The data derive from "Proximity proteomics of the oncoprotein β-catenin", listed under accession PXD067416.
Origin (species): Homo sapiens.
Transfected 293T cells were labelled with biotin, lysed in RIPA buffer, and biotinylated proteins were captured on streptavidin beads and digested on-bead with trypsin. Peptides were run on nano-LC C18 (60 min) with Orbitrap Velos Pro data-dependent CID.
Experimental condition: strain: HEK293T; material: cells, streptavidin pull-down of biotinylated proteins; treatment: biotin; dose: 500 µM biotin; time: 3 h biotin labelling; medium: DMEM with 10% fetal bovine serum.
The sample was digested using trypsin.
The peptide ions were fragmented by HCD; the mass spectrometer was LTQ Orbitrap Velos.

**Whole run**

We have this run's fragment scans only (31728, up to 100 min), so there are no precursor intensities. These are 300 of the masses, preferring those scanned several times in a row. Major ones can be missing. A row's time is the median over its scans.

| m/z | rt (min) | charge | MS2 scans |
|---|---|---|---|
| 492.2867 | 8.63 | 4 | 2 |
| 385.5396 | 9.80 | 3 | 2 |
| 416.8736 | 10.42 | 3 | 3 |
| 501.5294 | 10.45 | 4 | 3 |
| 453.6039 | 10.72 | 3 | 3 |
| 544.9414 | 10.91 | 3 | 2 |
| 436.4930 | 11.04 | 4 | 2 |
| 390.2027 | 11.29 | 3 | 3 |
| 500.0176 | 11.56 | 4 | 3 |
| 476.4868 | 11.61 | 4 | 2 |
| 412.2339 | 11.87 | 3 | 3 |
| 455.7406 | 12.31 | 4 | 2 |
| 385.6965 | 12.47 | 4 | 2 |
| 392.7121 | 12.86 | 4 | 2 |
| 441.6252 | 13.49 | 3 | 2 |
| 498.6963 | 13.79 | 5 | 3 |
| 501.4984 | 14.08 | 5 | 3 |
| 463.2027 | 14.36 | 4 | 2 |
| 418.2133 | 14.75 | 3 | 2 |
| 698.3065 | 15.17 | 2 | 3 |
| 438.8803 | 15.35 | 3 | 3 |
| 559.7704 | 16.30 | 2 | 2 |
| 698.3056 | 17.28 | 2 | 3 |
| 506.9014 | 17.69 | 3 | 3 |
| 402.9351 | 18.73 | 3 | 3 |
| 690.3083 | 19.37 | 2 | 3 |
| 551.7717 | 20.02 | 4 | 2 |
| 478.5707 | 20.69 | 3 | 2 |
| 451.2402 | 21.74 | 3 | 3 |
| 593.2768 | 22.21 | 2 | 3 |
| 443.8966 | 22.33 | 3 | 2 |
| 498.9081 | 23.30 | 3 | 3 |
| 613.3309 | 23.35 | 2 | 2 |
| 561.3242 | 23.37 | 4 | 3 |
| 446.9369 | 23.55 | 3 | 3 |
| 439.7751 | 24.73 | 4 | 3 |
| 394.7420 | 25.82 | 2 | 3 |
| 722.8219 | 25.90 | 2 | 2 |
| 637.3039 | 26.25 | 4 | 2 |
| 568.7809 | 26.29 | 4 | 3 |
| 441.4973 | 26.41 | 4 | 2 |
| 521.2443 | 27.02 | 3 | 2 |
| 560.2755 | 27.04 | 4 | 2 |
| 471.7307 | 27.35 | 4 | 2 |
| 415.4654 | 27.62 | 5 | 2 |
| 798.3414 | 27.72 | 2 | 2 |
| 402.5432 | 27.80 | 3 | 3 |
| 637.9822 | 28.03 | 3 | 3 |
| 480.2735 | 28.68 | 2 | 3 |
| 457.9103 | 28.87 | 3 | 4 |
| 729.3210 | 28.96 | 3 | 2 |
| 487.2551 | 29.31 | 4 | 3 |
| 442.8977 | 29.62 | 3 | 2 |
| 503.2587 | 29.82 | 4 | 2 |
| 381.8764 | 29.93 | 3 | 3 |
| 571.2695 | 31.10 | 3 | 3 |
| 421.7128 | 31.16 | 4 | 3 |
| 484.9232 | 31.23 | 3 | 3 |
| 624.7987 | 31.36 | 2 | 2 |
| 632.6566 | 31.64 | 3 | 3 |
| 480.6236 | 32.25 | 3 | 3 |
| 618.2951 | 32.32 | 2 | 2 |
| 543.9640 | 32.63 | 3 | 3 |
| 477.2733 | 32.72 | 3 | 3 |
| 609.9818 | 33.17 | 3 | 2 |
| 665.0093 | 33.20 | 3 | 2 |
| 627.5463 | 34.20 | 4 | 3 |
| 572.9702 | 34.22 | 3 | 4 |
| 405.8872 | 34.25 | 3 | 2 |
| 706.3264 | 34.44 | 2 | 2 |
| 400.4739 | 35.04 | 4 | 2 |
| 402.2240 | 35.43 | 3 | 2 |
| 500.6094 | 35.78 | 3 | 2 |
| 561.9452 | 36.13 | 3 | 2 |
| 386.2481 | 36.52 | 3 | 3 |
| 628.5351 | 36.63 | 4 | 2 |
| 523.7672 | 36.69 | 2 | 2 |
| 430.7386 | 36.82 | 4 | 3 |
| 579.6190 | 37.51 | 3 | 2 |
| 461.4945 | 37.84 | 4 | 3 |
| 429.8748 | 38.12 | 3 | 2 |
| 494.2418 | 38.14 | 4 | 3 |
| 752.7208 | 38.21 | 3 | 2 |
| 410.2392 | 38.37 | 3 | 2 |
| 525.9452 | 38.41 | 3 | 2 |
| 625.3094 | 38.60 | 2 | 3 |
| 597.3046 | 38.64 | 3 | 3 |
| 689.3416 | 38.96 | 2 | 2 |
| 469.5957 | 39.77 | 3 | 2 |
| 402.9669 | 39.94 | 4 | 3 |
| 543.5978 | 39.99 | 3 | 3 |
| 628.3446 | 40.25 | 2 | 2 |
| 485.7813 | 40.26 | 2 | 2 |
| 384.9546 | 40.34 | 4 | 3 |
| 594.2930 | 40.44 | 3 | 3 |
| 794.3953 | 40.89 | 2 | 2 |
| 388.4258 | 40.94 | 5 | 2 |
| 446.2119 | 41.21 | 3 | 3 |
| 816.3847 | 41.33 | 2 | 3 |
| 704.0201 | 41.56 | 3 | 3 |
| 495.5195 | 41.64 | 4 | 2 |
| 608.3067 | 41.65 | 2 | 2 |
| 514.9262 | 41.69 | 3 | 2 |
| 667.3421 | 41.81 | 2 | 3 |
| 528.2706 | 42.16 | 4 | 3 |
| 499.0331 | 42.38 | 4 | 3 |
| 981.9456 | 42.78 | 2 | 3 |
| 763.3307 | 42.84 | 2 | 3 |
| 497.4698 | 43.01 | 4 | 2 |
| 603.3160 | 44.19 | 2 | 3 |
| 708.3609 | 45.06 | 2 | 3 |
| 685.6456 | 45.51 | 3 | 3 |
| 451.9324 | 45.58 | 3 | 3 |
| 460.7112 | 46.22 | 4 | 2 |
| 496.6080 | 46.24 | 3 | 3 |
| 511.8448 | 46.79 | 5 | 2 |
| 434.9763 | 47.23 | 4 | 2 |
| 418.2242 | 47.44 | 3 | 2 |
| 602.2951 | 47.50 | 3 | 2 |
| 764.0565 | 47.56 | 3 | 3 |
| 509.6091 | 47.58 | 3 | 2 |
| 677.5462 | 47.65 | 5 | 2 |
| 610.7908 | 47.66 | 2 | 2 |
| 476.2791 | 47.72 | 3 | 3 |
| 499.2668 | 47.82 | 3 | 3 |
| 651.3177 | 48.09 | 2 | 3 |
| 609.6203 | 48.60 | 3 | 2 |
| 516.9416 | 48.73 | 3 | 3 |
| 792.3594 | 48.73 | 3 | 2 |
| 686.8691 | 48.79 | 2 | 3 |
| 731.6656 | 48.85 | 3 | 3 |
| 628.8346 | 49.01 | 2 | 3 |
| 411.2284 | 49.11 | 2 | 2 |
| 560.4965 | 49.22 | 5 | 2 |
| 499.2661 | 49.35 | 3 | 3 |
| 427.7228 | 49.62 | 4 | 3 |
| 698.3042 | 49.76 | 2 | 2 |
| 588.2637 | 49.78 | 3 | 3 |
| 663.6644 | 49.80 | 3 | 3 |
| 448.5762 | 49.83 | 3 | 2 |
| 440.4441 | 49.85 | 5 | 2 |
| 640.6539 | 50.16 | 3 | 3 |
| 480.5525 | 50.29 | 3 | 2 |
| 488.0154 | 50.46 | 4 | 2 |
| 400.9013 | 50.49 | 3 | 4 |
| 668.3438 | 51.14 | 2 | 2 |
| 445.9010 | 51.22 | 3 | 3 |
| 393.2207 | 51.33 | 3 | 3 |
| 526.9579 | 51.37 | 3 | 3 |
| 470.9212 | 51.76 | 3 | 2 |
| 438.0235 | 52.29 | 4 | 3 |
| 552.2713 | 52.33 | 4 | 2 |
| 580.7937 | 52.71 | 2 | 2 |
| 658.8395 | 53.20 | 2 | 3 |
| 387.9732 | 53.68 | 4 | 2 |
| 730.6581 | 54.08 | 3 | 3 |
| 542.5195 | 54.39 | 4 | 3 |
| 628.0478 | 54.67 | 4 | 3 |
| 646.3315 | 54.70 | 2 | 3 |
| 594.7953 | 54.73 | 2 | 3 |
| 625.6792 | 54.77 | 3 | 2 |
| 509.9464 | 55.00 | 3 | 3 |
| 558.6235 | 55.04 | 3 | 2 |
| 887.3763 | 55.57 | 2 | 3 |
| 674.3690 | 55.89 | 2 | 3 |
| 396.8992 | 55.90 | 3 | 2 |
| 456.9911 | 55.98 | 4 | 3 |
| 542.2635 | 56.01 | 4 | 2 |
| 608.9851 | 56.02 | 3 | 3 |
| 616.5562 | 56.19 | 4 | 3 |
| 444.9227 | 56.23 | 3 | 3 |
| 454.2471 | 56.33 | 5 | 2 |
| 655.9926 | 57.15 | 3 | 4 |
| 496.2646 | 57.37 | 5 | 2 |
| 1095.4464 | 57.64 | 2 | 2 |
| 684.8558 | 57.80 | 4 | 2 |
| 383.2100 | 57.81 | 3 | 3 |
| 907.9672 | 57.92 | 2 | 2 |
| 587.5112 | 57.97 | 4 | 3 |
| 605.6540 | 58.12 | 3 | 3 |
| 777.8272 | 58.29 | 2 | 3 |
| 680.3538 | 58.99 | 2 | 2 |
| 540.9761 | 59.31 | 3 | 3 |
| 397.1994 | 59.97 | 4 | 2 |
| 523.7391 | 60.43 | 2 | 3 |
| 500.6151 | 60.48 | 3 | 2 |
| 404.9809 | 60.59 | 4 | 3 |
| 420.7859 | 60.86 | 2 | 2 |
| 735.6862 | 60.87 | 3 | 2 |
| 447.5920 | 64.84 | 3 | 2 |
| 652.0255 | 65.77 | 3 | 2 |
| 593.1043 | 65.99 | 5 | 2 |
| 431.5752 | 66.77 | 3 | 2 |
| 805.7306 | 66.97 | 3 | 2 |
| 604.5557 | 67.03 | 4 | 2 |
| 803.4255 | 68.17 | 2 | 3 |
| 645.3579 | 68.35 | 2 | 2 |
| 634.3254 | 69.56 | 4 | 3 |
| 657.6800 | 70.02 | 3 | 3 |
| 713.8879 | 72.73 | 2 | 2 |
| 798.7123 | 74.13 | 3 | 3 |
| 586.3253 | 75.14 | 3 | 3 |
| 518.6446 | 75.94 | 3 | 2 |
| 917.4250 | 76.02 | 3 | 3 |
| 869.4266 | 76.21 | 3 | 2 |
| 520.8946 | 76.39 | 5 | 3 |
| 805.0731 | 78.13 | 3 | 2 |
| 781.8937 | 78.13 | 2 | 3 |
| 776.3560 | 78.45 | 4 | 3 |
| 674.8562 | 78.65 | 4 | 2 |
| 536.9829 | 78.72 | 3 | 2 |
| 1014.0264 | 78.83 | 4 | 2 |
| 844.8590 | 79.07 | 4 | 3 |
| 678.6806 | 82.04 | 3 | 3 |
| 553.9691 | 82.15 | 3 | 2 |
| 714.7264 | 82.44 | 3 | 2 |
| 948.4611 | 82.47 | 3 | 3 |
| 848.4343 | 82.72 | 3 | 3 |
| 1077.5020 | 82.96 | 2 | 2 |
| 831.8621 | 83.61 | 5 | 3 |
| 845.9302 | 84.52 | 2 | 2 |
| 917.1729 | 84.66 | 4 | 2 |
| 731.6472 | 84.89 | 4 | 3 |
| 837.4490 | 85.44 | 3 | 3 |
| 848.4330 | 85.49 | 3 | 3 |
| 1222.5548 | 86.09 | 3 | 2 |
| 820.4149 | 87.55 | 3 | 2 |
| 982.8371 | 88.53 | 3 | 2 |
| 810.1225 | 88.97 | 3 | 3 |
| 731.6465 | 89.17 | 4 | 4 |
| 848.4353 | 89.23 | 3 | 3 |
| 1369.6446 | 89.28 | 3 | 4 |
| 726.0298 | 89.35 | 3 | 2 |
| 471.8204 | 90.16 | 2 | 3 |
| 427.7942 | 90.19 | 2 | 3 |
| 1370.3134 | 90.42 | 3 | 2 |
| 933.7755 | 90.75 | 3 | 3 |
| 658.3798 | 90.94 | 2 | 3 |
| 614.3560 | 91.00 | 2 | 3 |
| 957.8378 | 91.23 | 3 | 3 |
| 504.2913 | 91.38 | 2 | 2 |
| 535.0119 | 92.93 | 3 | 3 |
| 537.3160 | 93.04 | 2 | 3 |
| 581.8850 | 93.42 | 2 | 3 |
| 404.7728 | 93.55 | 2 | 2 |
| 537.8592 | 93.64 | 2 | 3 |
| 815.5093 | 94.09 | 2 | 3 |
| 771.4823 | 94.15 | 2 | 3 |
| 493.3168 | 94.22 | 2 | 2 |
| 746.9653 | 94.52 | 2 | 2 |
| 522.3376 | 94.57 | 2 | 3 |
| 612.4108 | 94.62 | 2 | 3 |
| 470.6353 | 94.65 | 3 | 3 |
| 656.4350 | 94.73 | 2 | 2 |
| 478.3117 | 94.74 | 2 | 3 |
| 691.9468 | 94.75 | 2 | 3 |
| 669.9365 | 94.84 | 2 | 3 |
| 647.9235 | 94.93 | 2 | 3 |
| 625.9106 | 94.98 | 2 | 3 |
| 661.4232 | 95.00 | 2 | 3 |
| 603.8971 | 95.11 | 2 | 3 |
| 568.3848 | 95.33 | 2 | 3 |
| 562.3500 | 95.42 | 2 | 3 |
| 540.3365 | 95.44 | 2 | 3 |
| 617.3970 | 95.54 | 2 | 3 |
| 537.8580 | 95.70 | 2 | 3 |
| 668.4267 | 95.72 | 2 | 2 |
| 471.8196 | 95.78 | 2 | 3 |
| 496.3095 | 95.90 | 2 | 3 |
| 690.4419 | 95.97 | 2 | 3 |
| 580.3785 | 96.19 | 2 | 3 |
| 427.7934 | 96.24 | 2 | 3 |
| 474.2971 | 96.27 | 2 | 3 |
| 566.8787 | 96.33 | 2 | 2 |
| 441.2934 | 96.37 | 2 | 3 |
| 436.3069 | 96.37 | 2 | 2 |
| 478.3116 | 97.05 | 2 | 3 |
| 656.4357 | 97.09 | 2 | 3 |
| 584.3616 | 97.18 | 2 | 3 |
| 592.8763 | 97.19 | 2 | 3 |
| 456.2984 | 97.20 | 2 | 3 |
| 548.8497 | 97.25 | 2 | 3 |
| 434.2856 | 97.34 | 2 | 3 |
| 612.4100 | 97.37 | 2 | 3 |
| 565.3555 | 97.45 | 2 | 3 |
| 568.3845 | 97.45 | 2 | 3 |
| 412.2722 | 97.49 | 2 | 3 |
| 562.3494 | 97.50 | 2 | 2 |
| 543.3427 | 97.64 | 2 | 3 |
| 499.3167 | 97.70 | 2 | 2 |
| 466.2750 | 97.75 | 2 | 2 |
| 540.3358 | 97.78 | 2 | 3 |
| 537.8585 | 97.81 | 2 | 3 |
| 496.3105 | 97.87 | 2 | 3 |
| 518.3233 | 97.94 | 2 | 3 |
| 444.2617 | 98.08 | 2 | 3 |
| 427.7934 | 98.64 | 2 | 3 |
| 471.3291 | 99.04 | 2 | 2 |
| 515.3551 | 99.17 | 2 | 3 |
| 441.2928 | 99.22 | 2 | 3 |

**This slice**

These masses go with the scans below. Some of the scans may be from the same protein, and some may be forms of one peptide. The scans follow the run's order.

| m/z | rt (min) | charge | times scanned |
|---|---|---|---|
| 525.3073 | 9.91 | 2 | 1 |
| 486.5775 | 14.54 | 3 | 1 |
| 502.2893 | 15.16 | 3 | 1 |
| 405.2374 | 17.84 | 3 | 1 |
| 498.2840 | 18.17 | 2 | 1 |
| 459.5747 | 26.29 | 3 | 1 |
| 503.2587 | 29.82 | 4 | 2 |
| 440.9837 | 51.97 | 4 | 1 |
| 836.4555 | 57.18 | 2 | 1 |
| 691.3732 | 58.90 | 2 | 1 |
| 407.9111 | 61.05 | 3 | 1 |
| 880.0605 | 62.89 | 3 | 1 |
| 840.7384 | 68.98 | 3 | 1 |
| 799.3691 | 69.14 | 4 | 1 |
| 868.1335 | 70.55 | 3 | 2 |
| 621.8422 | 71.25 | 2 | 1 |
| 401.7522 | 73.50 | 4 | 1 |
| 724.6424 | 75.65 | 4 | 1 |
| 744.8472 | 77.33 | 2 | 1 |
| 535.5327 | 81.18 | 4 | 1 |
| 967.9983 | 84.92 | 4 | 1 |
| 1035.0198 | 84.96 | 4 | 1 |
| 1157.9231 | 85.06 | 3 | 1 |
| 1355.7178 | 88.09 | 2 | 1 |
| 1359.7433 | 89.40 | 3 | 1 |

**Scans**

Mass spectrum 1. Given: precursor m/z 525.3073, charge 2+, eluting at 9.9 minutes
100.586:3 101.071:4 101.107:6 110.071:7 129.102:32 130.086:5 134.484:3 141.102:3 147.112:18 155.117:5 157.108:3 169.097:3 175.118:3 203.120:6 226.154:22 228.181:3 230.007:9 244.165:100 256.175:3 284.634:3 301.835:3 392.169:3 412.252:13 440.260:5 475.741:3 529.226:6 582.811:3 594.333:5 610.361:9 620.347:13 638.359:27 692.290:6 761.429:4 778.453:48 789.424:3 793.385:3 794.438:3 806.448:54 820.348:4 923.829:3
Fragment annotation:
m/z 147.112: y1 +K
m/z 244.165: y2 +P
m/z 412.252: y4 +PA
m/z 794.438: y8
m/z 256.175: b2 +RV
m/z 440.260: b4 +PS
m/z 638.359: b6 +PT
m/z 806.448: b8 +PA
m/z 129.102: y1-H2O
m/z 130.086: y1-NH3
m/z 226.154: y2-H2O
m/z 620.347: b6-H2O
m/z 789.424: b8-NH3
m/z 228.181: a2
m/z 610.361: a6
m/z 778.453: a8
m/z 141.102: internal PA-CO
m/z 169.097: internal PA
m/z 101.107: K immonium
Rank 1: RVPSPTPAPK
Est. probability: 99%
Protein: Serine/arginine repetitive matrix protein 2 (SRRM2, Q9UQ35)

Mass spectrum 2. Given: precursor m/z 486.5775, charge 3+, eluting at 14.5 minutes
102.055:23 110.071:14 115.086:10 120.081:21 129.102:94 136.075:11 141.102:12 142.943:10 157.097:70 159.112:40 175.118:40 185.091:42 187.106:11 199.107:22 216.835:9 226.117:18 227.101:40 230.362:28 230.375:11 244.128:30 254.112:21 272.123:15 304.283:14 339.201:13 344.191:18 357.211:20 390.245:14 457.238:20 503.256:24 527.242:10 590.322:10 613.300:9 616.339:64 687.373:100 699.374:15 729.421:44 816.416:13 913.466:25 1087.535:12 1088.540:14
Fragment annotation:
m/z 175.118: y1 +R
m/z 390.245: y3 +KS
m/z 590.322: y5 +AE
m/z 687.373: y6 +P
m/z 344.191: y6 2+
m/z 816.416: y7 +E
m/z 913.466: y8 +P
m/z 457.238: y8 2+
m/z 1087.535: y10 +SS
m/z 185.091: b2 +SP
m/z 272.123: b3 +S
m/z 254.112: b3-H2O
m/z 527.242: b6-H2O
m/z 157.097: a2
m/z 244.128: a3
m/z 159.112: internal SV-CO
m/z 187.106: internal SV
m/z 199.107: internal PE-CO
m/z 227.101: internal PE
m/z 102.055: E immonium
m/z 1088.540: y10 isotope
Rank 1: SPSVSSPEPAEKSR
Est. probability: 99%
Protein: Serine/arginine repetitive matrix protein 2 (SRRM2, Q9UQ35)

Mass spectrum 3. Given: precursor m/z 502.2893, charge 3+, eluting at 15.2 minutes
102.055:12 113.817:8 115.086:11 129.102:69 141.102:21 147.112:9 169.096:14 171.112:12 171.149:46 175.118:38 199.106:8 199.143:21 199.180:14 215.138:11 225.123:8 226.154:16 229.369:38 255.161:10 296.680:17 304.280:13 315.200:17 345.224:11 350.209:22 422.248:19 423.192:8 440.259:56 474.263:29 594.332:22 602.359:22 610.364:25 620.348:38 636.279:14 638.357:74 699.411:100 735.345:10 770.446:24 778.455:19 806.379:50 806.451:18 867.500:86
Against scan 1, the neutral mass is about 455.25 Da heavier. Recurring here: scan 1's b4, b6 and b8. Moved by the same mass: scan 1's y1 to 602.359 (y5 here), y2 to 699.411 (y6 here), y4 to 867.500 (y8 here).
Fragment annotation:
m/z 175.118: y1 +R
m/z 345.224: y3 +AV
m/z 474.263: y4 +E
m/z 602.359: y5 +K
m/z 699.411: y6 +P
m/z 350.209: y6 2+
m/z 770.446: y7 +A
m/z 867.500: y8 +P
m/z 440.259: b4
m/z 638.357: b6 +PT
m/z 806.451: b8 +PA
m/z 422.248: b4-H2O
m/z 620.348: b6-H2O
m/z 610.364: a6
m/z 778.455: a8
m/z 141.102: internal PA-CO
m/z 169.096: internal PA
m/z 171.112: internal AV
m/z 199.106: internal PT
m/z 226.154: internal PK
m/z 102.055: E immonium
Rank 1: RVPSPTPAPKEAVR
Est. probability: 99%
Protein: Serine/arginine repetitive matrix protein 2 (SRRM2, Q9UQ35)

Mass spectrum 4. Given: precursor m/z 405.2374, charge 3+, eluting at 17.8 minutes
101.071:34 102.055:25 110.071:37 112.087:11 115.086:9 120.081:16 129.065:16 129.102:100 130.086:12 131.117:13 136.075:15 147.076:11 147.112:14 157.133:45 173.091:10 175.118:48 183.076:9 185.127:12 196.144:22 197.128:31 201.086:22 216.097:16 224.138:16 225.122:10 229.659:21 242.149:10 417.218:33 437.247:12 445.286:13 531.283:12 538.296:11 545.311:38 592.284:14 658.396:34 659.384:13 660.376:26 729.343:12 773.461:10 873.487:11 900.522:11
Fragment annotation:
m/z 175.118: y1 +R
m/z 417.218: y3 +NQ
m/z 545.311: y4 +K
m/z 658.396: y5 +L
m/z 873.487: y7 +SQ
m/z 437.247: y7 2+
m/z 242.149: b2 +QL
m/z 224.138: b2-H2O
m/z 225.122: b2-NH3
m/z 538.296: b5-H2O
m/z 101.071: a1
m/z 112.087: R-NH3 immonium
Rank 1: QLVSQLKNQR
Est. probability: 99%
Protein: KN motif and ankyrin repeat domain-containing protein 1 (KANK1, Q14678)

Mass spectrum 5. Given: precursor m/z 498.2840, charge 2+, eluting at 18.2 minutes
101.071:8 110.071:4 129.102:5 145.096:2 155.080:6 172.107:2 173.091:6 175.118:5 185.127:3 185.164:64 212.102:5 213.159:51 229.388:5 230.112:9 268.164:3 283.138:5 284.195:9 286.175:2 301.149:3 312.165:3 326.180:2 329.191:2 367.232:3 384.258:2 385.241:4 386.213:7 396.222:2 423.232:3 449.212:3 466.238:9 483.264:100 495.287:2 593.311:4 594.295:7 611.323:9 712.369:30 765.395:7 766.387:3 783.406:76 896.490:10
Fragment annotation:
m/z 175.118: y1 +R
m/z 329.191: y3 +PG
m/z 386.213: y4 +G
m/z 483.264: y5 +P
m/z 611.323: y6 +Q
m/z 712.369: y7 +T
m/z 783.406: y8 +A
m/z 896.490: y9 +L
m/z 213.159: b2 +VL
m/z 284.195: b3 +A
m/z 385.241: b4 +T
m/z 312.165: y3-NH3
m/z 466.238: y5-NH3
m/z 594.295: y6-NH3
m/z 765.395: y8-H2O
m/z 766.387: y8-NH3
m/z 367.232: b4-H2O
m/z 495.287: b5-H2O
m/z 185.164: a2
m/z 145.096: internal AT-CO
m/z 155.080: internal PG
m/z 173.091: internal AT
m/z 185.127: internal LA
m/z 212.102: internal GPG
m/z 230.112: internal TQ
m/z 268.164: internal LAT-H2O
m/z 283.138: internal QPG
m/z 286.175: internal LAT
m/z 301.149: internal ATQ
m/z 101.071: Q immonium
Rank 1: VLATQPGPGR
Est. probability: 99%
Protein: RRP12-like protein (RRP12, Q5JTH9)

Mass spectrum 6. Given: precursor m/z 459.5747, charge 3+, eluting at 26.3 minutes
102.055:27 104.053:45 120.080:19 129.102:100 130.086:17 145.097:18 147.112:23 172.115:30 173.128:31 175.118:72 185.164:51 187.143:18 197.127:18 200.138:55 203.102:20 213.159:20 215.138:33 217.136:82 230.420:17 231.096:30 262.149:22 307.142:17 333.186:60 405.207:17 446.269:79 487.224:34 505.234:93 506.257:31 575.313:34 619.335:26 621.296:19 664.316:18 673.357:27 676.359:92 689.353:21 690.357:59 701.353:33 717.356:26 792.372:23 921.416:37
Fragment annotation:
m/z 175.118: y1 +R
m/z 262.149: y2 +S
m/z 333.186: y3 +A
m/z 446.269: y4 +L
m/z 575.313: y5 +E
m/z 676.359: y6 +T
m/z 505.234: b5
m/z 701.353: b7 +PV
m/z 487.224: b5-H2O
m/z 673.357: a7
m/z 102.055: E immonium
Rank 1: SRSSSPVTELASR
Est. probability: 99%
Protein: Serine/arginine repetitive matrix protein 2 (SRRM2, Q9UQ35)

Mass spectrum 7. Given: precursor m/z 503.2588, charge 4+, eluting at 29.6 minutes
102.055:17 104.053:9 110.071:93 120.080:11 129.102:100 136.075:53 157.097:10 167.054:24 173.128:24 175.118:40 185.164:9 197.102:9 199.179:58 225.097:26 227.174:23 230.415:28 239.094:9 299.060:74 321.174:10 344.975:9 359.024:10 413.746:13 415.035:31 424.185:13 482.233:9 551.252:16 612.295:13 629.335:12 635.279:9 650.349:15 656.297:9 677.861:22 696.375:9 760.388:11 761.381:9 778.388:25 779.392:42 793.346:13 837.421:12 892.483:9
Fragment annotation:
m/z 175.118: y1 +R
m/z 413.746: y7 2+
m/z 629.335: y11 2+
m/z 677.861: y12 2+ +P
m/z 225.097: b2 +HS
m/z 482.233: b5 +LSG
m/z 656.297: b7 +SS
m/z 696.375: y6-NH3
m/z 551.252: b6-H2O
m/z 197.102: a2
m/z 104.053: M immonium
m/z 110.071: H immonium
Rank 1: HSLSGSSPGMKDIPRTPSR
Est. probability: 90%
Protein: Serine/arginine repetitive matrix protein 2 (SRRM2, Q9UQ35)

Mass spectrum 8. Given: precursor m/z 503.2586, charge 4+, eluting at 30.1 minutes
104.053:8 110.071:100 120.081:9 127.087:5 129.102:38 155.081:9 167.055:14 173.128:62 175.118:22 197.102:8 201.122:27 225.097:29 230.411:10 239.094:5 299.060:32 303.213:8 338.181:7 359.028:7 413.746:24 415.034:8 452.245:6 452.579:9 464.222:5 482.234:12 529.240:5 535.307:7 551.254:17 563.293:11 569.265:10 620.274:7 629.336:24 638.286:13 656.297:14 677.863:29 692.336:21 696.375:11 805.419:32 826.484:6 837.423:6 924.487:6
The same precursor as scan 7. The peaks in common include that scan's b2, b5, b7, y1, y7 2+, y11 2+ and y12 2+.
Fragment annotation:
m/z 175.118: y1 +R
m/z 826.484: y7
m/z 413.746: y7 2+
m/z 535.307: y9 2+ +KD
m/z 629.336: y11 2+ +GM
m/z 677.863: y12 2+ +P
m/z 452.245: y12 3+
m/z 225.097: b2 +HS
m/z 338.181: b3 +L
m/z 482.234: b5 +SG
m/z 569.265: b6 +S
m/z 656.297: b7 +S
m/z 696.375: y6-NH3
m/z 924.487: y8-NH3
m/z 464.222: b5-H2O
m/z 551.254: b6-H2O
m/z 638.286: b7-H2O
m/z 197.102: a2
m/z 127.087: internal PG-CO
m/z 155.081: internal PG
m/z 173.128: internal SL-CO
m/z 201.122: internal SL
m/z 529.240: internal PGMKD
m/z 104.053: M immonium
m/z 110.071: H immonium
m/z 452.579: y12 3+ isotope
Rank 1: HSLSGSSPGMKDIPRTPSR
Est. probability: 99%
Protein: Serine/arginine repetitive matrix protein 2 (SRRM2, Q9UQ35)

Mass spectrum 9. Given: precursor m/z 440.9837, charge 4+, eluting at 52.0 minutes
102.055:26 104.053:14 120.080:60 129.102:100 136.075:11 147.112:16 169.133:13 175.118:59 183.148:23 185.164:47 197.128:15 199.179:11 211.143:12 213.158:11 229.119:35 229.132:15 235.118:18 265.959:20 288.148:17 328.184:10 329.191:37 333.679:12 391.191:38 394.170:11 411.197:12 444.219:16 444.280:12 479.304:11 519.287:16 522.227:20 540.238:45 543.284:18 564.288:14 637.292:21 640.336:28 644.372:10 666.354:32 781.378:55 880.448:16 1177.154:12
Fragment annotation:
m/z 175.118: y1 +R
m/z 391.191: y3 +TD
m/z 519.287: y4 +K
m/z 666.354: y5 +F
m/z 333.679: y5 2+
m/z 781.378: y6 +D
m/z 880.448: y7 +V
m/z 411.197: b4-H2O
m/z 540.238: b5-H2O
m/z 637.292: b6-H2O
m/z 102.055: a1
m/z 183.148: internal PI-CO
m/z 185.164: internal LV-CO
m/z 211.143: internal PI
m/z 213.158: internal LV
m/z 328.184: internal LVD
m/z 120.080: F immonium
Rank 1: EGNKEPILVDFKTDR
Est. probability: 90%
Protein: Protein SON (SON, P18583)

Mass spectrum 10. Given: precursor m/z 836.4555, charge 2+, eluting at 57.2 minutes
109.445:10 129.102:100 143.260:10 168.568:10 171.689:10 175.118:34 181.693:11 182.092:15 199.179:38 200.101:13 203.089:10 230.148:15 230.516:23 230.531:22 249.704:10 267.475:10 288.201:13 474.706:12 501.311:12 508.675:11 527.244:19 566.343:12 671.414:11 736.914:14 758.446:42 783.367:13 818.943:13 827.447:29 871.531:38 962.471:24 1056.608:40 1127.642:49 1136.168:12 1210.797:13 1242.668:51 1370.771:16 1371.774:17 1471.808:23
Fragment annotation:
m/z 175.118: y1 +R
m/z 288.201: y2 +L
m/z 501.311: y4 +NV
m/z 671.414: y6 +GL
m/z 758.446: y7 +S
m/z 871.531: y8 +I
m/z 1056.608: y10 +GQ
m/z 1127.642: y11 +A
m/z 1242.668: y12 +D
m/z 1370.771: y13 +K
m/z 1471.808: y14 +T
m/z 200.101: b2 +QA
m/z 182.092: b2-H2O
m/z 527.244: b5-NH3
m/z 783.367: b8-NH3
m/z 827.447: parent-NH3 2+
m/z 230.148: internal TK
m/z 1371.774: y13 isotope
Rank 1: QATKDAGQISGLNVLR picked at isotope +1
Est. probability: 90%
Protein: Stress-70 protein, mitochondrial (HSPA9, P38646)

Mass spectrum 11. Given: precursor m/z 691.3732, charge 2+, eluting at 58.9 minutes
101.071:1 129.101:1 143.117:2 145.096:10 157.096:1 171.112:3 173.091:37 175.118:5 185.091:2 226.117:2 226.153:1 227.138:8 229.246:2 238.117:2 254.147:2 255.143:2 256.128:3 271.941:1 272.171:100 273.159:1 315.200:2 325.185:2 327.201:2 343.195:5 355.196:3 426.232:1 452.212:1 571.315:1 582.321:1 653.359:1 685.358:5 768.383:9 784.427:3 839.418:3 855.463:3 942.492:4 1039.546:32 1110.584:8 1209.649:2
Fragment annotation:
m/z 175.118: y1 +R
m/z 272.171: y2 +P
m/z 571.315: y5 +LAD
m/z 685.358: y6 +N
m/z 784.427: y7 +V
m/z 855.463: y8 +A
m/z 942.492: y9 +S
m/z 1039.546: y10 +P
m/z 1209.649: y12 +VA
m/z 173.091: b2 +TA
m/z 343.195: b4 +VA
m/z 255.143: y2-NH3
m/z 254.147: b3-H2O
m/z 325.185: b4-H2O
m/z 145.096: a2
m/z 315.200: a4
m/z 143.117: internal AV-CO
m/z 157.096: internal PS-CO
m/z 171.112: internal AV
m/z 185.091: internal PS
m/z 238.117: internal APS-H2O
m/z 256.128: internal APS
m/z 327.201: internal VNL
m/z 355.196: internal VAPS
m/z 582.321: internal PSAVNL
Rank 1: TAVAPSAVNLADPR
Est. probability: 99%
Protein: Serine/arginine repetitive matrix protein 2 (SRRM2, Q9UQ35)

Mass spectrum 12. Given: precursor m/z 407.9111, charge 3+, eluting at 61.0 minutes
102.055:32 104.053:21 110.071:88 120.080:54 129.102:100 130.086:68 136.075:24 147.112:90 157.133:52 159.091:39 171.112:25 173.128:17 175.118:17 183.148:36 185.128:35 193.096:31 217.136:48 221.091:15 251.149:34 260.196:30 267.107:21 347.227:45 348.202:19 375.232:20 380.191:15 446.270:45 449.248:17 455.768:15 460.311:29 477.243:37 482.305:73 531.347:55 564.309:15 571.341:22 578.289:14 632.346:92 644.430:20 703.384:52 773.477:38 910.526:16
Fragment annotation:
m/z 147.112: y1 +K
m/z 260.196: y2 +I
m/z 347.227: y3 +S
m/z 460.311: y4 +L
m/z 531.347: y5 +A
m/z 644.430: y6 +I
m/z 773.477: y7 +E
m/z 910.526: y8 +H
m/z 455.768: y8 2+
m/z 449.248: b4
m/z 578.289: b5 +E
m/z 129.102: y1-H2O
m/z 130.086: y1-NH3
m/z 171.112: a2
m/z 348.202: internal PLH
m/z 380.191: internal LHE
m/z 477.243: internal PLHE
m/z 102.055: E immonium
m/z 110.071: H immonium
Rank 1: TPLHEIALSIK
Est. probability: 99%
Protein: ATP-dependent RNA helicase A (DHX9, Q08211)

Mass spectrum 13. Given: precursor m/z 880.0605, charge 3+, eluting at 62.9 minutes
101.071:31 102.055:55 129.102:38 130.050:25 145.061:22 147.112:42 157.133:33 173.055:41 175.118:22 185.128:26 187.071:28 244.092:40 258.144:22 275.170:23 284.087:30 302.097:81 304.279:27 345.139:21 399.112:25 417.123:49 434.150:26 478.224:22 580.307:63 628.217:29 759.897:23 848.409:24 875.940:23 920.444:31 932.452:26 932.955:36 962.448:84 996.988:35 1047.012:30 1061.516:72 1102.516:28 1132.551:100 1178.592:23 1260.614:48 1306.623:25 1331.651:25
Fragment annotation:
m/z 147.112: y1 +K
m/z 275.170: y2 +Q
m/z 580.307: y5 +GTF
m/z 920.444: y9
m/z 1306.623: y12 +ETR
m/z 759.897: y14 2+ +LV
m/z 932.452: y17 2+ +DTE
m/z 1047.012: y19 2+ +TQ
m/z 173.055: b2 +DG
m/z 302.097: b3 +E
m/z 417.123: b4 +D
m/z 129.102: y1-H2O
m/z 258.144: y2-NH3
m/z 1102.516: y20-NH3 2+
m/z 284.087: b3-H2O
m/z 399.112: b4-H2O
m/z 628.217: b6-H2O
m/z 145.061: a2
m/z 187.071: internal GE
m/z 244.092: internal DQ
m/z 345.139: internal DQT
m/z 101.071: Q immonium
m/z 102.055: E immonium
m/z 932.955: y17 2+ isotope
Rank 1: DGEDQTQDTELVETRPAGDGTFQK picked at isotope +1
Est. probability: 35%
Protein: HLA class I histocompatibility antigen, C alpha chain (HLA-C, P10321) (or a close relative), if the peptide is right

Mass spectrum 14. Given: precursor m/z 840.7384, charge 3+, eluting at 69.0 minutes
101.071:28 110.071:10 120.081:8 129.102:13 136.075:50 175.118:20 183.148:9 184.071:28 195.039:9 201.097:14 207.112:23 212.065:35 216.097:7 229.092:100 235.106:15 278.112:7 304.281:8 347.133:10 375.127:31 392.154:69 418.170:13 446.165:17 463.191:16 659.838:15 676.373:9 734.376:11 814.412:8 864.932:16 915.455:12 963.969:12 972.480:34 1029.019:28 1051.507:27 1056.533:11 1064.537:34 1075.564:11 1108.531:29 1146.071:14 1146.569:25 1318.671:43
Fragment annotation:
m/z 175.118: y1 +R
m/z 676.373: y5
m/z 814.412: y13 2+
m/z 864.932: y14 2+ +T
m/z 915.455: y15 2+ +T
m/z 972.480: y16 2+ +N
m/z 1029.019: y17 2+ +L
m/z 1146.071: y19 2+ +YA
m/z 229.092: b2 +NN
m/z 392.154: b3 +Y
m/z 463.191: b4 +A
m/z 1075.564: y8-NH3
m/z 963.969: y16-NH3 2+
m/z 212.065: b2-NH3
m/z 375.127: b3-NH3
m/z 446.165: b4-NH3
m/z 201.097: a2
m/z 207.112: internal YA-CO
m/z 216.097: internal NT
m/z 235.106: internal YA
m/z 278.112: internal NY
m/z 101.071: Q immonium
m/z 136.075: Y immonium
m/z 1146.569: y19 2+ isotope
Rank 1: NNYALNTTATYAEPYRPIQYR picked at isotope +1
Est. probability: 90%
Protein: Plakophilin-4 (PKP4, Q99569)

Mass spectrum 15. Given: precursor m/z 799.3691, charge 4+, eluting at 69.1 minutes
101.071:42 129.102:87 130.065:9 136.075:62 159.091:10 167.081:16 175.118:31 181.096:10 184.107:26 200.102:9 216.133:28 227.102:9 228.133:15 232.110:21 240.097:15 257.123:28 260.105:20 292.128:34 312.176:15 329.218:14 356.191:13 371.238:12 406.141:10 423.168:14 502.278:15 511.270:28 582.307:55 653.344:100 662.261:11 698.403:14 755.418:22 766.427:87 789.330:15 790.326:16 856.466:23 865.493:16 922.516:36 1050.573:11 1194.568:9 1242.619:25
Fragment annotation:
m/z 175.118: y1 +R
m/z 312.176: y2 +H
m/z 511.270: y4 +AQ
m/z 582.307: y5 +A
m/z 653.344: y6 +A
m/z 766.427: y7 +I
m/z 865.493: y8 +V
m/z 922.516: y9 +G
m/z 1050.573: y10 +Q
m/z 260.105: b2 +QM
m/z 423.168: b3 +Y
m/z 406.141: b3-NH3
m/z 662.261: b5-NH3
m/z 789.330: b6-H2O
m/z 101.071: a1
m/z 232.110: a2
m/z 200.102: internal AQ
m/z 227.102: internal PE
m/z 257.123: internal QQ
m/z 292.128: internal YQ
m/z 356.191: internal AQGV
m/z 136.075: Y immonium
m/z 159.091: W immonium
m/z 790.326: b6-H2O isotope
Rank 1: QMYQQQPEEYKDWSSGSAQGVIAAAQHR picked at isotope +1
Est. probability: 80%
Protein: Transcription factor 20 (TCF20, Q9UGU0), if the peptide is right

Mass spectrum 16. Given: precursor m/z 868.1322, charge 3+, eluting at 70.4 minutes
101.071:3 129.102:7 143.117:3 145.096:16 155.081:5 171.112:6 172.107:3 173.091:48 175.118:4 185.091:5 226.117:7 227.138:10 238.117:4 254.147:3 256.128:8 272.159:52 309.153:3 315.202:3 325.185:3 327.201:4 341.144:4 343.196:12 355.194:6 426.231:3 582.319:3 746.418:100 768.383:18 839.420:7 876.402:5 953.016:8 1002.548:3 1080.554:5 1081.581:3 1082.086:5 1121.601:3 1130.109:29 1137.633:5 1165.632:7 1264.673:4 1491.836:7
Fragment annotation:
m/z 175.118: y1 +R
m/z 1137.633: y12
m/z 1491.836: y15 +PRT
m/z 746.418: y15 2+
m/z 953.016: y19 2+
m/z 1002.548: y20 2+ +V
m/z 1081.581: y22 2+ +SA
m/z 1130.109: y23 2+ +P
m/z 1165.632: y24 2+ +A
m/z 173.091: b2 +TA
m/z 272.159: b3 +V
m/z 343.196: b4 +A
m/z 1121.601: y23-NH3 2+
m/z 155.081: b2-H2O
m/z 254.147: b3-H2O
m/z 325.185: b4-H2O
m/z 145.096: a2
m/z 315.202: a4
m/z 143.117: internal AV-CO
m/z 171.112: internal AV
m/z 185.091: internal PS
m/z 238.117: internal APS-H2O
m/z 256.128: internal APS
m/z 327.201: internal VNL
m/z 355.194: internal VAPS
m/z 582.319: internal PSAVNL
m/z 1082.086: y22 2+ isotope
Rank 1: TAVAPSAVNLADPRTPTAPAVNLAGAR picked at isotope +1
Est. probability: 90%
Protein: Serine/arginine repetitive matrix protein 2 (SRRM2, Q9UQ35)

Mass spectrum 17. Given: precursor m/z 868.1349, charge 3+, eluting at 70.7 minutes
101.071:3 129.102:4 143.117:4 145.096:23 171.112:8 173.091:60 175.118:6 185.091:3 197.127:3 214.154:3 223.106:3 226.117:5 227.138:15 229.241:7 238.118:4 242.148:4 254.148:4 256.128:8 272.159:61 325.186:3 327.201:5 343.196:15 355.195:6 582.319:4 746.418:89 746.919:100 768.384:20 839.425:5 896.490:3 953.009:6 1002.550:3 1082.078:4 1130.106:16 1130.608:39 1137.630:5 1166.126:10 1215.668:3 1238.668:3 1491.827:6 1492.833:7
Fragment annotation:
m/z 175.118: y1 +R
m/z 1137.630: y12
m/z 1238.668: y13 +T
m/z 1491.827: y15 +PR
m/z 746.418: y15 2+
m/z 953.009: y19 2+
m/z 1002.550: y20 2+ +V
m/z 1130.106: y23 2+ +PSA
m/z 173.091: b2 +TA
m/z 272.159: b3 +V
m/z 343.196: b4 +A
m/z 254.148: b3-H2O
m/z 325.186: b4-H2O
m/z 145.096: a2
m/z 143.117: internal AV-CO
m/z 171.112: internal AV
m/z 185.091: internal PS
m/z 238.118: internal APS-H2O
m/z 242.148: internal AVA
m/z 256.128: internal APS
m/z 327.201: internal VNL
m/z 355.195: internal VAPS
m/z 582.319: internal PSAVNL
m/z 746.919: y15 2+ isotope
m/z 1130.608: y23 2+ isotope
m/z 1492.833: y15 isotope
Rank 1: TAVAPSAVNLADPRTPTAPAVNLAGAR picked at isotope +1
Est. probability: 15%
Competing matches: TAVAPSAVN(+0.98)LADPRTPTAPAVNLAGAR (10%)
Protein: Serine/arginine repetitive matrix protein 2 (SRRM2, Q9UQ35), if the peptide is right

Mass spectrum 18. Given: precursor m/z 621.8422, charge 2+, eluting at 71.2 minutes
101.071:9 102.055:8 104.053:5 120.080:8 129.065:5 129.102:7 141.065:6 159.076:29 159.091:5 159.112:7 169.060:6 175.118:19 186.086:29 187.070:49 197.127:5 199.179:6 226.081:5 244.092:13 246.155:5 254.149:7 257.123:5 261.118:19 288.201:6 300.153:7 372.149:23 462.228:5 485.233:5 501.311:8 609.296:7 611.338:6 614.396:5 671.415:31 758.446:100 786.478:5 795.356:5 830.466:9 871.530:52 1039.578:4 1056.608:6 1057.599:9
Fragment annotation:
m/z 175.118: y1 +R
m/z 288.201: y2 +L
m/z 501.311: y4 +NV
m/z 614.396: y5 +L
m/z 671.415: y6 +G
m/z 758.446: y7 +S
m/z 871.530: y8 +I
m/z 1056.608: y10 +GQ
m/z 187.070: b2 +DA
m/z 244.092: b3 +G
m/z 372.149: b4 +Q
m/z 485.233: b5 +I
m/z 1039.578: y10-NH3
m/z 169.060: b2-H2O
m/z 226.081: b3-H2O
m/z 159.076: a2
m/z 129.065: internal AG
m/z 186.086: internal GQ
m/z 257.123: internal AGQ
m/z 101.071: Q immonium
Rank 1: DAGQISGLNVLR
Est. probability: 99%
Protein: Stress-70 protein, mitochondrial (HSPA9, P38646)

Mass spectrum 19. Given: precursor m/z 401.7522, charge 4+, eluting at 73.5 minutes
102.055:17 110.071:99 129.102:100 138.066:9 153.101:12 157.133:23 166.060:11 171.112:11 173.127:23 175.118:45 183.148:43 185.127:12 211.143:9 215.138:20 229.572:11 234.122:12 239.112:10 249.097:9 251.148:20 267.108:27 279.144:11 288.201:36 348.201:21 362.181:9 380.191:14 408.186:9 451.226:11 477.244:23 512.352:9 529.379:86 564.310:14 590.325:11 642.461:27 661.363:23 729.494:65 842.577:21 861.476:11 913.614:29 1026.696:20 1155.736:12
Compared with scan 12, the neutral mass is about 382.27 Da heavier. Moved by the same mass: scan 12's y1 to 529.379 (y4 here), y2 to 642.461 (y5 here), y3 to 729.494 (y6 here), y4 to 842.577 (y7 here), y5 to 913.614 (y8 here).
Fragment annotation:
m/z 175.118: y1 +R
m/z 288.201: y2 +L
m/z 529.379: y4 +KL
m/z 642.461: y5 +I
m/z 729.494: y6 +S
m/z 842.577: y7 +L
m/z 913.614: y8 +A
m/z 1026.696: y9 +I
m/z 1155.736: y10 +E
m/z 512.352: y4-NH3
m/z 171.112: a2
m/z 157.133: internal IA-CO
m/z 183.148: internal PL-CO
m/z 185.127: internal IA
m/z 211.143: internal PL
m/z 239.112: internal HE-CO
m/z 249.097: internal HE-H2O
m/z 251.148: internal LH
m/z 267.108: internal HE
m/z 348.201: internal PLH
m/z 362.181: internal LHE-H2O
m/z 380.191: internal LHE
m/z 451.226: internal HEIA
m/z 477.244: internal PLHE
m/z 590.325: internal PLHEI
m/z 661.363: internal PLHEIA
m/z 102.055: E immonium
m/z 110.071: H immonium
Rank 1: TPLHEIALSIKLLR
Est. probability: 99%
Protein: ATP-dependent RNA helicase A (DHX9, Q08211)

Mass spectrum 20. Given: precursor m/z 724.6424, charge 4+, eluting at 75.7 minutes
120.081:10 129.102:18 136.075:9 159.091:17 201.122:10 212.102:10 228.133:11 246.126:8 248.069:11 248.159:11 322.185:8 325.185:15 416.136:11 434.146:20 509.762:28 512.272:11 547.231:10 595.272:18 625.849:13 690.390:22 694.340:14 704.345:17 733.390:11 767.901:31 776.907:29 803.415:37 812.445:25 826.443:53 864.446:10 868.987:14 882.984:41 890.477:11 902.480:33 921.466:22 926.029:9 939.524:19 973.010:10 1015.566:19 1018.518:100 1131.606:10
Fragment annotation:
m/z 248.159: y2 +TK
m/z 595.272: y5 +SME
m/z 694.340: y6 +V
m/z 864.446: y8 +GL
m/z 921.466: y9 +G
m/z 1018.518: y10 +P
m/z 509.762: y10 2+
m/z 1131.606: y11 +L
m/z 625.849: b11 2+
m/z 733.390: b13 2+ +SQ
m/z 776.907: b14 2+ +S
m/z 826.443: b15 2+ +V
m/z 882.984: b16 2+ +I
m/z 129.102: y1-H2O
m/z 767.901: b14-H2O 2+
m/z 201.122: internal LS
m/z 212.102: internal NP
m/z 228.133: internal LN
m/z 325.185: internal LNP
Rank 1: IGRNDRLNPTLSQSVILPGGLVSMETK
Est. probability: 90%
Protein: Transcription factor 20 (TCF20, Q9UGU0)

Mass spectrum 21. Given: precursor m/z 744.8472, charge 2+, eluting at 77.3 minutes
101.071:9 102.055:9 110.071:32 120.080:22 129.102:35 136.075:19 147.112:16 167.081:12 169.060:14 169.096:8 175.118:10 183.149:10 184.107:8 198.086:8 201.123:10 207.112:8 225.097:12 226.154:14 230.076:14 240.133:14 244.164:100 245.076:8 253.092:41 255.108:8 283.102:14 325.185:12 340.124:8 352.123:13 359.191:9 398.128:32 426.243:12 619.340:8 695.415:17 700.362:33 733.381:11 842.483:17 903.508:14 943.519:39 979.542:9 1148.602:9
Fragment annotation:
m/z 147.112: y1 +K
m/z 244.164: y2 +P
m/z 359.191: y3 +D
m/z 619.340: y5 +FL
m/z 733.381: y6 +N
m/z 943.519: y8 +PL
m/z 129.102: y1-H2O
m/z 226.154: y2-H2O
m/z 169.060: b2-H2O
m/z 283.102: b4-H2O
m/z 398.128: b5-H2O
m/z 102.055: a1
m/z 230.076: internal GGD
m/z 325.185: internal PLN
m/z 700.362: internal PLNFLD
m/z 120.080: F immonium
Rank 1: EGGGDEPLNFLDPK picked at isotope +1
Est. probability: 90%
Protein: RRP12-like protein (RRP12, Q5JTH9)

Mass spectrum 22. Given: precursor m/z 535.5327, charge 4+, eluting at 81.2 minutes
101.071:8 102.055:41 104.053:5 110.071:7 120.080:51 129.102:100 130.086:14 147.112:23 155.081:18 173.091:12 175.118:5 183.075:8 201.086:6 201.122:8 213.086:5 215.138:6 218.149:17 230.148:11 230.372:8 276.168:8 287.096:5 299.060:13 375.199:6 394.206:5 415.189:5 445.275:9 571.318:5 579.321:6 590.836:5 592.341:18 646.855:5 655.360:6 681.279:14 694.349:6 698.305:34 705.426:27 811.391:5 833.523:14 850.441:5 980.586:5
Fragment annotation:
m/z 147.112: y1 +K
m/z 218.149: y2 +A
m/z 445.275: y4 +NL
m/z 592.341: y5 +F
m/z 705.426: y6 +L
m/z 833.523: y7 +K
m/z 980.586: y8 +F
m/z 590.836: y10 2+ +EA
m/z 655.360: y11 2+ +E
m/z 201.086: b2 +EA
m/z 129.102: y1-H2O
m/z 130.086: y1-NH3
m/z 201.122: y2-NH3
m/z 183.075: b2-H2O
m/z 698.305: b7-H2O
m/z 811.391: b8-H2O
m/z 102.055: a1
m/z 173.091: a2
m/z 230.148: internal TK
m/z 276.168: internal FK
m/z 287.096: internal NGD
m/z 375.199: internal LFN
m/z 415.189: internal KNGD
m/z 120.080: F immonium
Rank 1: EATKNGDLEEAFKLFNLAK picked at isotope +1
Est. probability: 98%
Protein: DNA excision repair protein ERCC-6-like (ERCC6L, Q2NKX8)

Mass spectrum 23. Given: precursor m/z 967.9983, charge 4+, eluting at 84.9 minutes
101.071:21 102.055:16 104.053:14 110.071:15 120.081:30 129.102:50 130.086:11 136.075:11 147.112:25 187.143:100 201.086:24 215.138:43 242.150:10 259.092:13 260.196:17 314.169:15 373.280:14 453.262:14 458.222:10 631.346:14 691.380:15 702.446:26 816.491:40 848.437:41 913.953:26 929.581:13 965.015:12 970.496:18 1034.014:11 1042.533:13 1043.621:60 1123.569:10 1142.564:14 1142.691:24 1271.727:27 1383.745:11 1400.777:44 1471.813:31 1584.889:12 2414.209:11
Fragment annotation:
m/z 147.112: y1 +K
m/z 260.196: y2 +L
m/z 373.280: y3 +L
m/z 187.143: y3 2+
m/z 702.446: y7
m/z 816.491: y8 +N
m/z 929.581: y9 +L
m/z 1043.621: y10 +N
m/z 1142.691: y11 +V
m/z 1271.727: y12 +E
m/z 1400.777: y13 +E
m/z 1471.813: y14 +A
m/z 1584.889: y15 +L
m/z 965.015: y19 2+
m/z 215.138: b2 +TI
m/z 453.262: b9 2+
m/z 631.346: b12 2+ +IDQ
m/z 848.437: b16 2+
m/z 913.953: b17 2+ +M
m/z 970.496: b18 2+ +L
m/z 1042.533: b20 2+ +GS
m/z 1142.564: b22 2+ +AE
m/z 129.102: y1-H2O
m/z 130.086: y1-NH3
m/z 1383.745: y13-NH3
m/z 242.150: b5-H2O 2+
m/z 1034.014: b20-NH3 2+
m/z 201.086: internal AE
m/z 259.092: internal EE
m/z 314.169: internal AEL
m/z 101.071: Q immonium
m/z 102.055: E immonium
m/z 104.053: M immonium
m/z 110.071: H immonium
m/z 120.081: F immonium
Rank 1: TIGTKPVAHIDQFTADMLGSAELAEEVNLNGSGKLLK picked at isotope +1
Est. probability: 90%
Protein: T-complex protein 1 subunit delta (CCT4, P50991)

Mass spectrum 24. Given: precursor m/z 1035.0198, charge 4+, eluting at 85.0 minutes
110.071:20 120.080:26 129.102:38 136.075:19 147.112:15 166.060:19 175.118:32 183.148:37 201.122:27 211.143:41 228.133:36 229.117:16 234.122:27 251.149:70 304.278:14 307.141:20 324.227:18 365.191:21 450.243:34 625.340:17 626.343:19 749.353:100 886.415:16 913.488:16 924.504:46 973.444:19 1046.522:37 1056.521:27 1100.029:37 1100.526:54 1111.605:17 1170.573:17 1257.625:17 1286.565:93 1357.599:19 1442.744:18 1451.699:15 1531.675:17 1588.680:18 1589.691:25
Fragment annotation:
m/z 175.118: y1 +R
m/z 450.243: y3 +FQ
m/z 749.353: y6 +PSD
m/z 886.415: y7 +H
m/z 973.444: y8 +S
m/z 1286.565: y11 +PSE
m/z 1357.599: y12 +A
m/z 1531.675: y14 +SS
m/z 1588.680: y15 +G
m/z 1100.029: y21 2+
m/z 1257.625: y36 3+
m/z 251.149: b2 +IH
m/z 365.191: b3 +N
m/z 625.340: b5 +FL
m/z 924.504: b8 +KGN
m/z 183.148: internal IP-CO
m/z 201.122: internal LS
m/z 211.143: internal IP
m/z 228.133: internal LN
m/z 324.227: internal IPI
m/z 110.071: H immonium
m/z 120.080: F immonium
m/z 626.343: b5 isotope
m/z 1100.526: y21 2+ isotope
m/z 1589.691: y15 isotope
Rank 1: IHNFLKGNPGFSGLNLNIPILSSLGSSAPSESHPSDFQR picked at isotope +2
Est. probability: 30%
Competing matches: IHNFLKGNPGFSGLNLN(+0.98)IPILSSLGSSAPSESHPSDFQR picked at isotope +1 (30%); IHNFLKGNPGFSGLN(+0.98)LNIPILSSLGSSAPSESHPSDFQR picked at isotope +1 (25%)
Protein: Regulation of nuclear pre-mRNA domain-containing protein 2 (RPRD2, Q5VT52)

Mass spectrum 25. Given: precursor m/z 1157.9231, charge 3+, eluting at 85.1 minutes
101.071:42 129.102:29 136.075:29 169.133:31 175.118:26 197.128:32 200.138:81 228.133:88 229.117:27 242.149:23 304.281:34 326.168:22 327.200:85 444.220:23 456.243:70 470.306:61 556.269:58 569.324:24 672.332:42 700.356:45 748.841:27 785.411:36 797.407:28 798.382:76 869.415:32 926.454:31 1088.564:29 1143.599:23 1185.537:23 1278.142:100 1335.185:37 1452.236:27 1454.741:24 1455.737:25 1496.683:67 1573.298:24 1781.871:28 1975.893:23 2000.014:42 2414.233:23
Fragment annotation:
m/z 175.118: y1 +R
m/z 1088.564: y9
m/z 2000.014: y18
m/z 1143.599: y21 2+ +TGK
m/z 1278.142: y24 2+ +PGD
m/z 228.133: b2 +NL
m/z 327.200: b3 +V
m/z 456.243: b4 +E
m/z 569.324: b5 +L
m/z 672.332: y5-NH3
m/z 700.356: y12-H2O 2+
m/z 785.411: b7-H2O
m/z 1454.741: b14-NH3
m/z 200.138: a2
m/z 229.117: internal VE
m/z 242.149: internal QL
m/z 556.269: internal PGDTGK
m/z 101.071: Q immonium
m/z 1455.737: b14-NH3 isotope
Rank 1: NLVELSFLPGDTGKPDVLSASLEGQLTKQEER picked at isotope +1
Est. probability: 70%
Protein: Protein RRP5 homolog (PDCD11, Q14690), if the peptide is right

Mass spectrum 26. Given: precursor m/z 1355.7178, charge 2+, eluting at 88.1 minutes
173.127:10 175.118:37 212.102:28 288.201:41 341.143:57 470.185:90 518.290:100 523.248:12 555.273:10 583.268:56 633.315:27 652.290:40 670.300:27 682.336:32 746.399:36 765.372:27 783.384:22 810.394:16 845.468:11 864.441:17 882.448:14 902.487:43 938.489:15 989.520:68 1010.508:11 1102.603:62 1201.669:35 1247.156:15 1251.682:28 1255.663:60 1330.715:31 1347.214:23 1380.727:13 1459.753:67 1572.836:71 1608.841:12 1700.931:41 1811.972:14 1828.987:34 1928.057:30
Fragment annotation:
m/z 175.118: y1 +R
m/z 288.201: y2 +L
m/z 518.290: y4 +TE
m/z 633.315: y5 +D
m/z 746.399: y6 +L
m/z 845.468: y7 +V
m/z 902.487: y8 +G
m/z 989.520: y9 +S
m/z 1102.603: y10 +L
m/z 1201.669: y11 +V
m/z 1330.715: y12 +E
m/z 1459.753: y13 +E
m/z 1572.836: y14 +I
m/z 1700.931: y15 +K
m/z 1828.987: y16 +Q
m/z 1928.057: y17 +V
m/z 1255.663: y22 2+
m/z 670.300: b6
m/z 783.384: b7 +I
m/z 882.448: b8 +V
m/z 1010.508: b9 +Q
m/z 1251.682: b11 +KI
m/z 1380.727: b12 +E
m/z 1608.841: b14 +EV
m/z 1811.972: y16-NH3
m/z 1247.156: y22-NH3 2+
m/z 523.248: b5-H2O
m/z 652.290: b6-H2O
m/z 765.372: b7-H2O
m/z 864.441: b8-H2O
m/z 173.127: a2
m/z 1347.214: parent-NH3 2+
m/z 212.102: internal PN
m/z 341.143: internal PNE
m/z 470.185: internal PNEE
m/z 583.268: internal PNEEI
m/z 682.336: internal PNEEIV
Rank 1: SLPNEEIVQKIEEVLSGVLDTELR
Est. probability: 90%
Protein: Protein SON (SON, P18583)

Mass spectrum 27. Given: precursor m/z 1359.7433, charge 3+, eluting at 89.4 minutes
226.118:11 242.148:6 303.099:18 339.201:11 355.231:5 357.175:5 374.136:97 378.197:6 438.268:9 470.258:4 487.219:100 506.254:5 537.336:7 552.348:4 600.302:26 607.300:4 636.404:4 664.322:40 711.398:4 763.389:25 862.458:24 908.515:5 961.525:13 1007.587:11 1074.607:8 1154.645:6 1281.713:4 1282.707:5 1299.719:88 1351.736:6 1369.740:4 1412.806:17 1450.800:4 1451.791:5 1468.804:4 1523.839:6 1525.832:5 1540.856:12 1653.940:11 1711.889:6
Fragment annotation:
m/z 378.197: y4
m/z 506.254: y5 +Q
m/z 607.300: y6 +T
m/z 664.322: y7 +G
m/z 763.389: y8 +V
m/z 862.458: y9 +V
m/z 961.525: y10 +V
m/z 1074.607: y11 +I
m/z 1299.719: y13 +PQ
m/z 1412.806: y14 +L
m/z 1540.856: y15 +Q
m/z 1653.940: y16 +I
m/z 303.099: b2 +(+42.01)-ME
m/z 374.136: b3 +A
m/z 487.219: b4 +L
m/z 600.302: b5 +I
m/z 1281.713: y13-H2O
m/z 1523.839: y15-NH3
m/z 226.118: internal PQ
m/z 242.148: internal LQ
m/z 339.201: internal QLP
m/z 355.231: internal IIQ
m/z 357.175: internal LQD
m/z 438.268: internal PQIV
m/z 470.258: internal DIIQ
m/z 537.336: internal PQIVV
m/z 552.348: internal PVINK
m/z 636.404: internal PQIVVV
m/z 1282.707: y13-H2O isotope
Rank 1: (+42.01)-MEALIPVINKLQDVFNTVGADIIQLPQIVVVGTQSSGK
Est. probability: 90%
Protein: Dynamin-1-like protein (DNM1L, O00429)

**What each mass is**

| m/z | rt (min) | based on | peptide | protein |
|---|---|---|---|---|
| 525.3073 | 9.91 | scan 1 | RVPSPTPAPK | SRRM2 |
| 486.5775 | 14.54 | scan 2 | SPSVSSPEPAEKSR | SRRM2 |
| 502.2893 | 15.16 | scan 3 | RVPSPTPAPKEAVR | SRRM2 |
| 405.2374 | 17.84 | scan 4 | QLVSQLKNQR | KANK1 |
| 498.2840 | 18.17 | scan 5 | VLATQPGPGR | RRP12 |
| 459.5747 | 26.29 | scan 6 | SRSSSPVTELASR | SRRM2 |
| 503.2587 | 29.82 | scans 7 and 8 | HSLSGSSPGMKDIPRTPSR | SRRM2 |
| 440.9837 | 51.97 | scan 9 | EGNKEPILVDFKTDR | SON |
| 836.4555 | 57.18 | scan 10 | QATKDAGQISGLNVLR picked at isotope +1 | HSPA9 |
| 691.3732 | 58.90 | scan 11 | TAVAPSAVNLADPR | SRRM2 |
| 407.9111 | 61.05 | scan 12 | TPLHEIALSIK | DHX9 |
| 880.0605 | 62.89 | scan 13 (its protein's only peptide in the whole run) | DGEDQTQDTELVETRPAGDGTFQK picked at isotope +1 (only a guess) | HLA-C (or a close relative), if the peptide is right (rests on one peptide) |
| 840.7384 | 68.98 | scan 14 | NNYALNTTATYAEPYRPIQYR picked at isotope +1 | PKP4 |
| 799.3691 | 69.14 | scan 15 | QMYQQQPEEYKDWSSGSAQGVIAAAQHR picked at isotope +1 (uncertain) | TCF20, if the peptide is right |
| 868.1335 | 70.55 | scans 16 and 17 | TAVAPSAVNLADPRTPTAPAVNLAGAR picked at isotope +1 | SRRM2 |
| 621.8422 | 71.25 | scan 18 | DAGQISGLNVLR | HSPA9 |
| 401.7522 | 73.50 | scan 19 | TPLHEIALSIKLLR | DHX9 |
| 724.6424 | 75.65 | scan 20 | IGRNDRLNPTLSQSVILPGGLVSMETK | TCF20 |
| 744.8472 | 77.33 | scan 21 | EGGGDEPLNFLDPK picked at isotope +1 | RRP12 |
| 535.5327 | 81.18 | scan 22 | EATKNGDLEEAFKLFNLAK picked at isotope +1 | ERCC6L |
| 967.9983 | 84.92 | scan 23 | TIGTKPVAHIDQFTADMLGSAELAEEVNLNGSGKLLK picked at isotope +1 | CCT4 |
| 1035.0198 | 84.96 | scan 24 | IHNFLKGNPGFSGLNLNIPILSSLGSSAPSESHPSDFQR picked at isotope +2 (uncertain) | RPRD2 |
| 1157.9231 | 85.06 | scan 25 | NLVELSFLPGDTGKPDVLSASLEGQLTKQEER picked at isotope +1 (uncertain) | PDCD11, if the peptide is right |
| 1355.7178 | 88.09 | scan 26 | SLPNEEIVQKIEEVLSGVLDTELR | SON |
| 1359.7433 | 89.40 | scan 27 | (+42.01)-MEALIPVINKLQDVFNTVGADIIQLPQIVVVGTQSSGK | DNM1L |

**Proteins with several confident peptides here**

- Scans 1, 2, 3, 6, 7, 8, 11 and 16: 7 peptides of Serine/arginine repetitive matrix protein 2 (SRRM2, Q9UQ35). These scans cover residues 1099-1111, 1457-1475, 1727-1740, 2275-2301 and 2578-2591 of its 2752 residues. Scan 17 may belong here too.
- Scans 5 and 21: 2 peptides of RRP12-like protein (RRP12, Q5JTH9). These scans cover residues 1111-1124 and 1129-1138 of its 1297 residues.
- Scans 9 and 26: 2 peptides of Protein SON (SON, P18583). These scans cover residues 55-78 and 2329-2343 of its 2426 residues.
- Scans 10 and 18: 2 peptides of Stress-70 protein, mitochondrial (HSPA9, P38646). These scans cover residues 203-218 of its 679 residues.
- Scans 12 and 19: 2 peptides of ATP-dependent RNA helicase A (DHX9, Q08211). These scans cover residues 796-809 of its 1270 residues.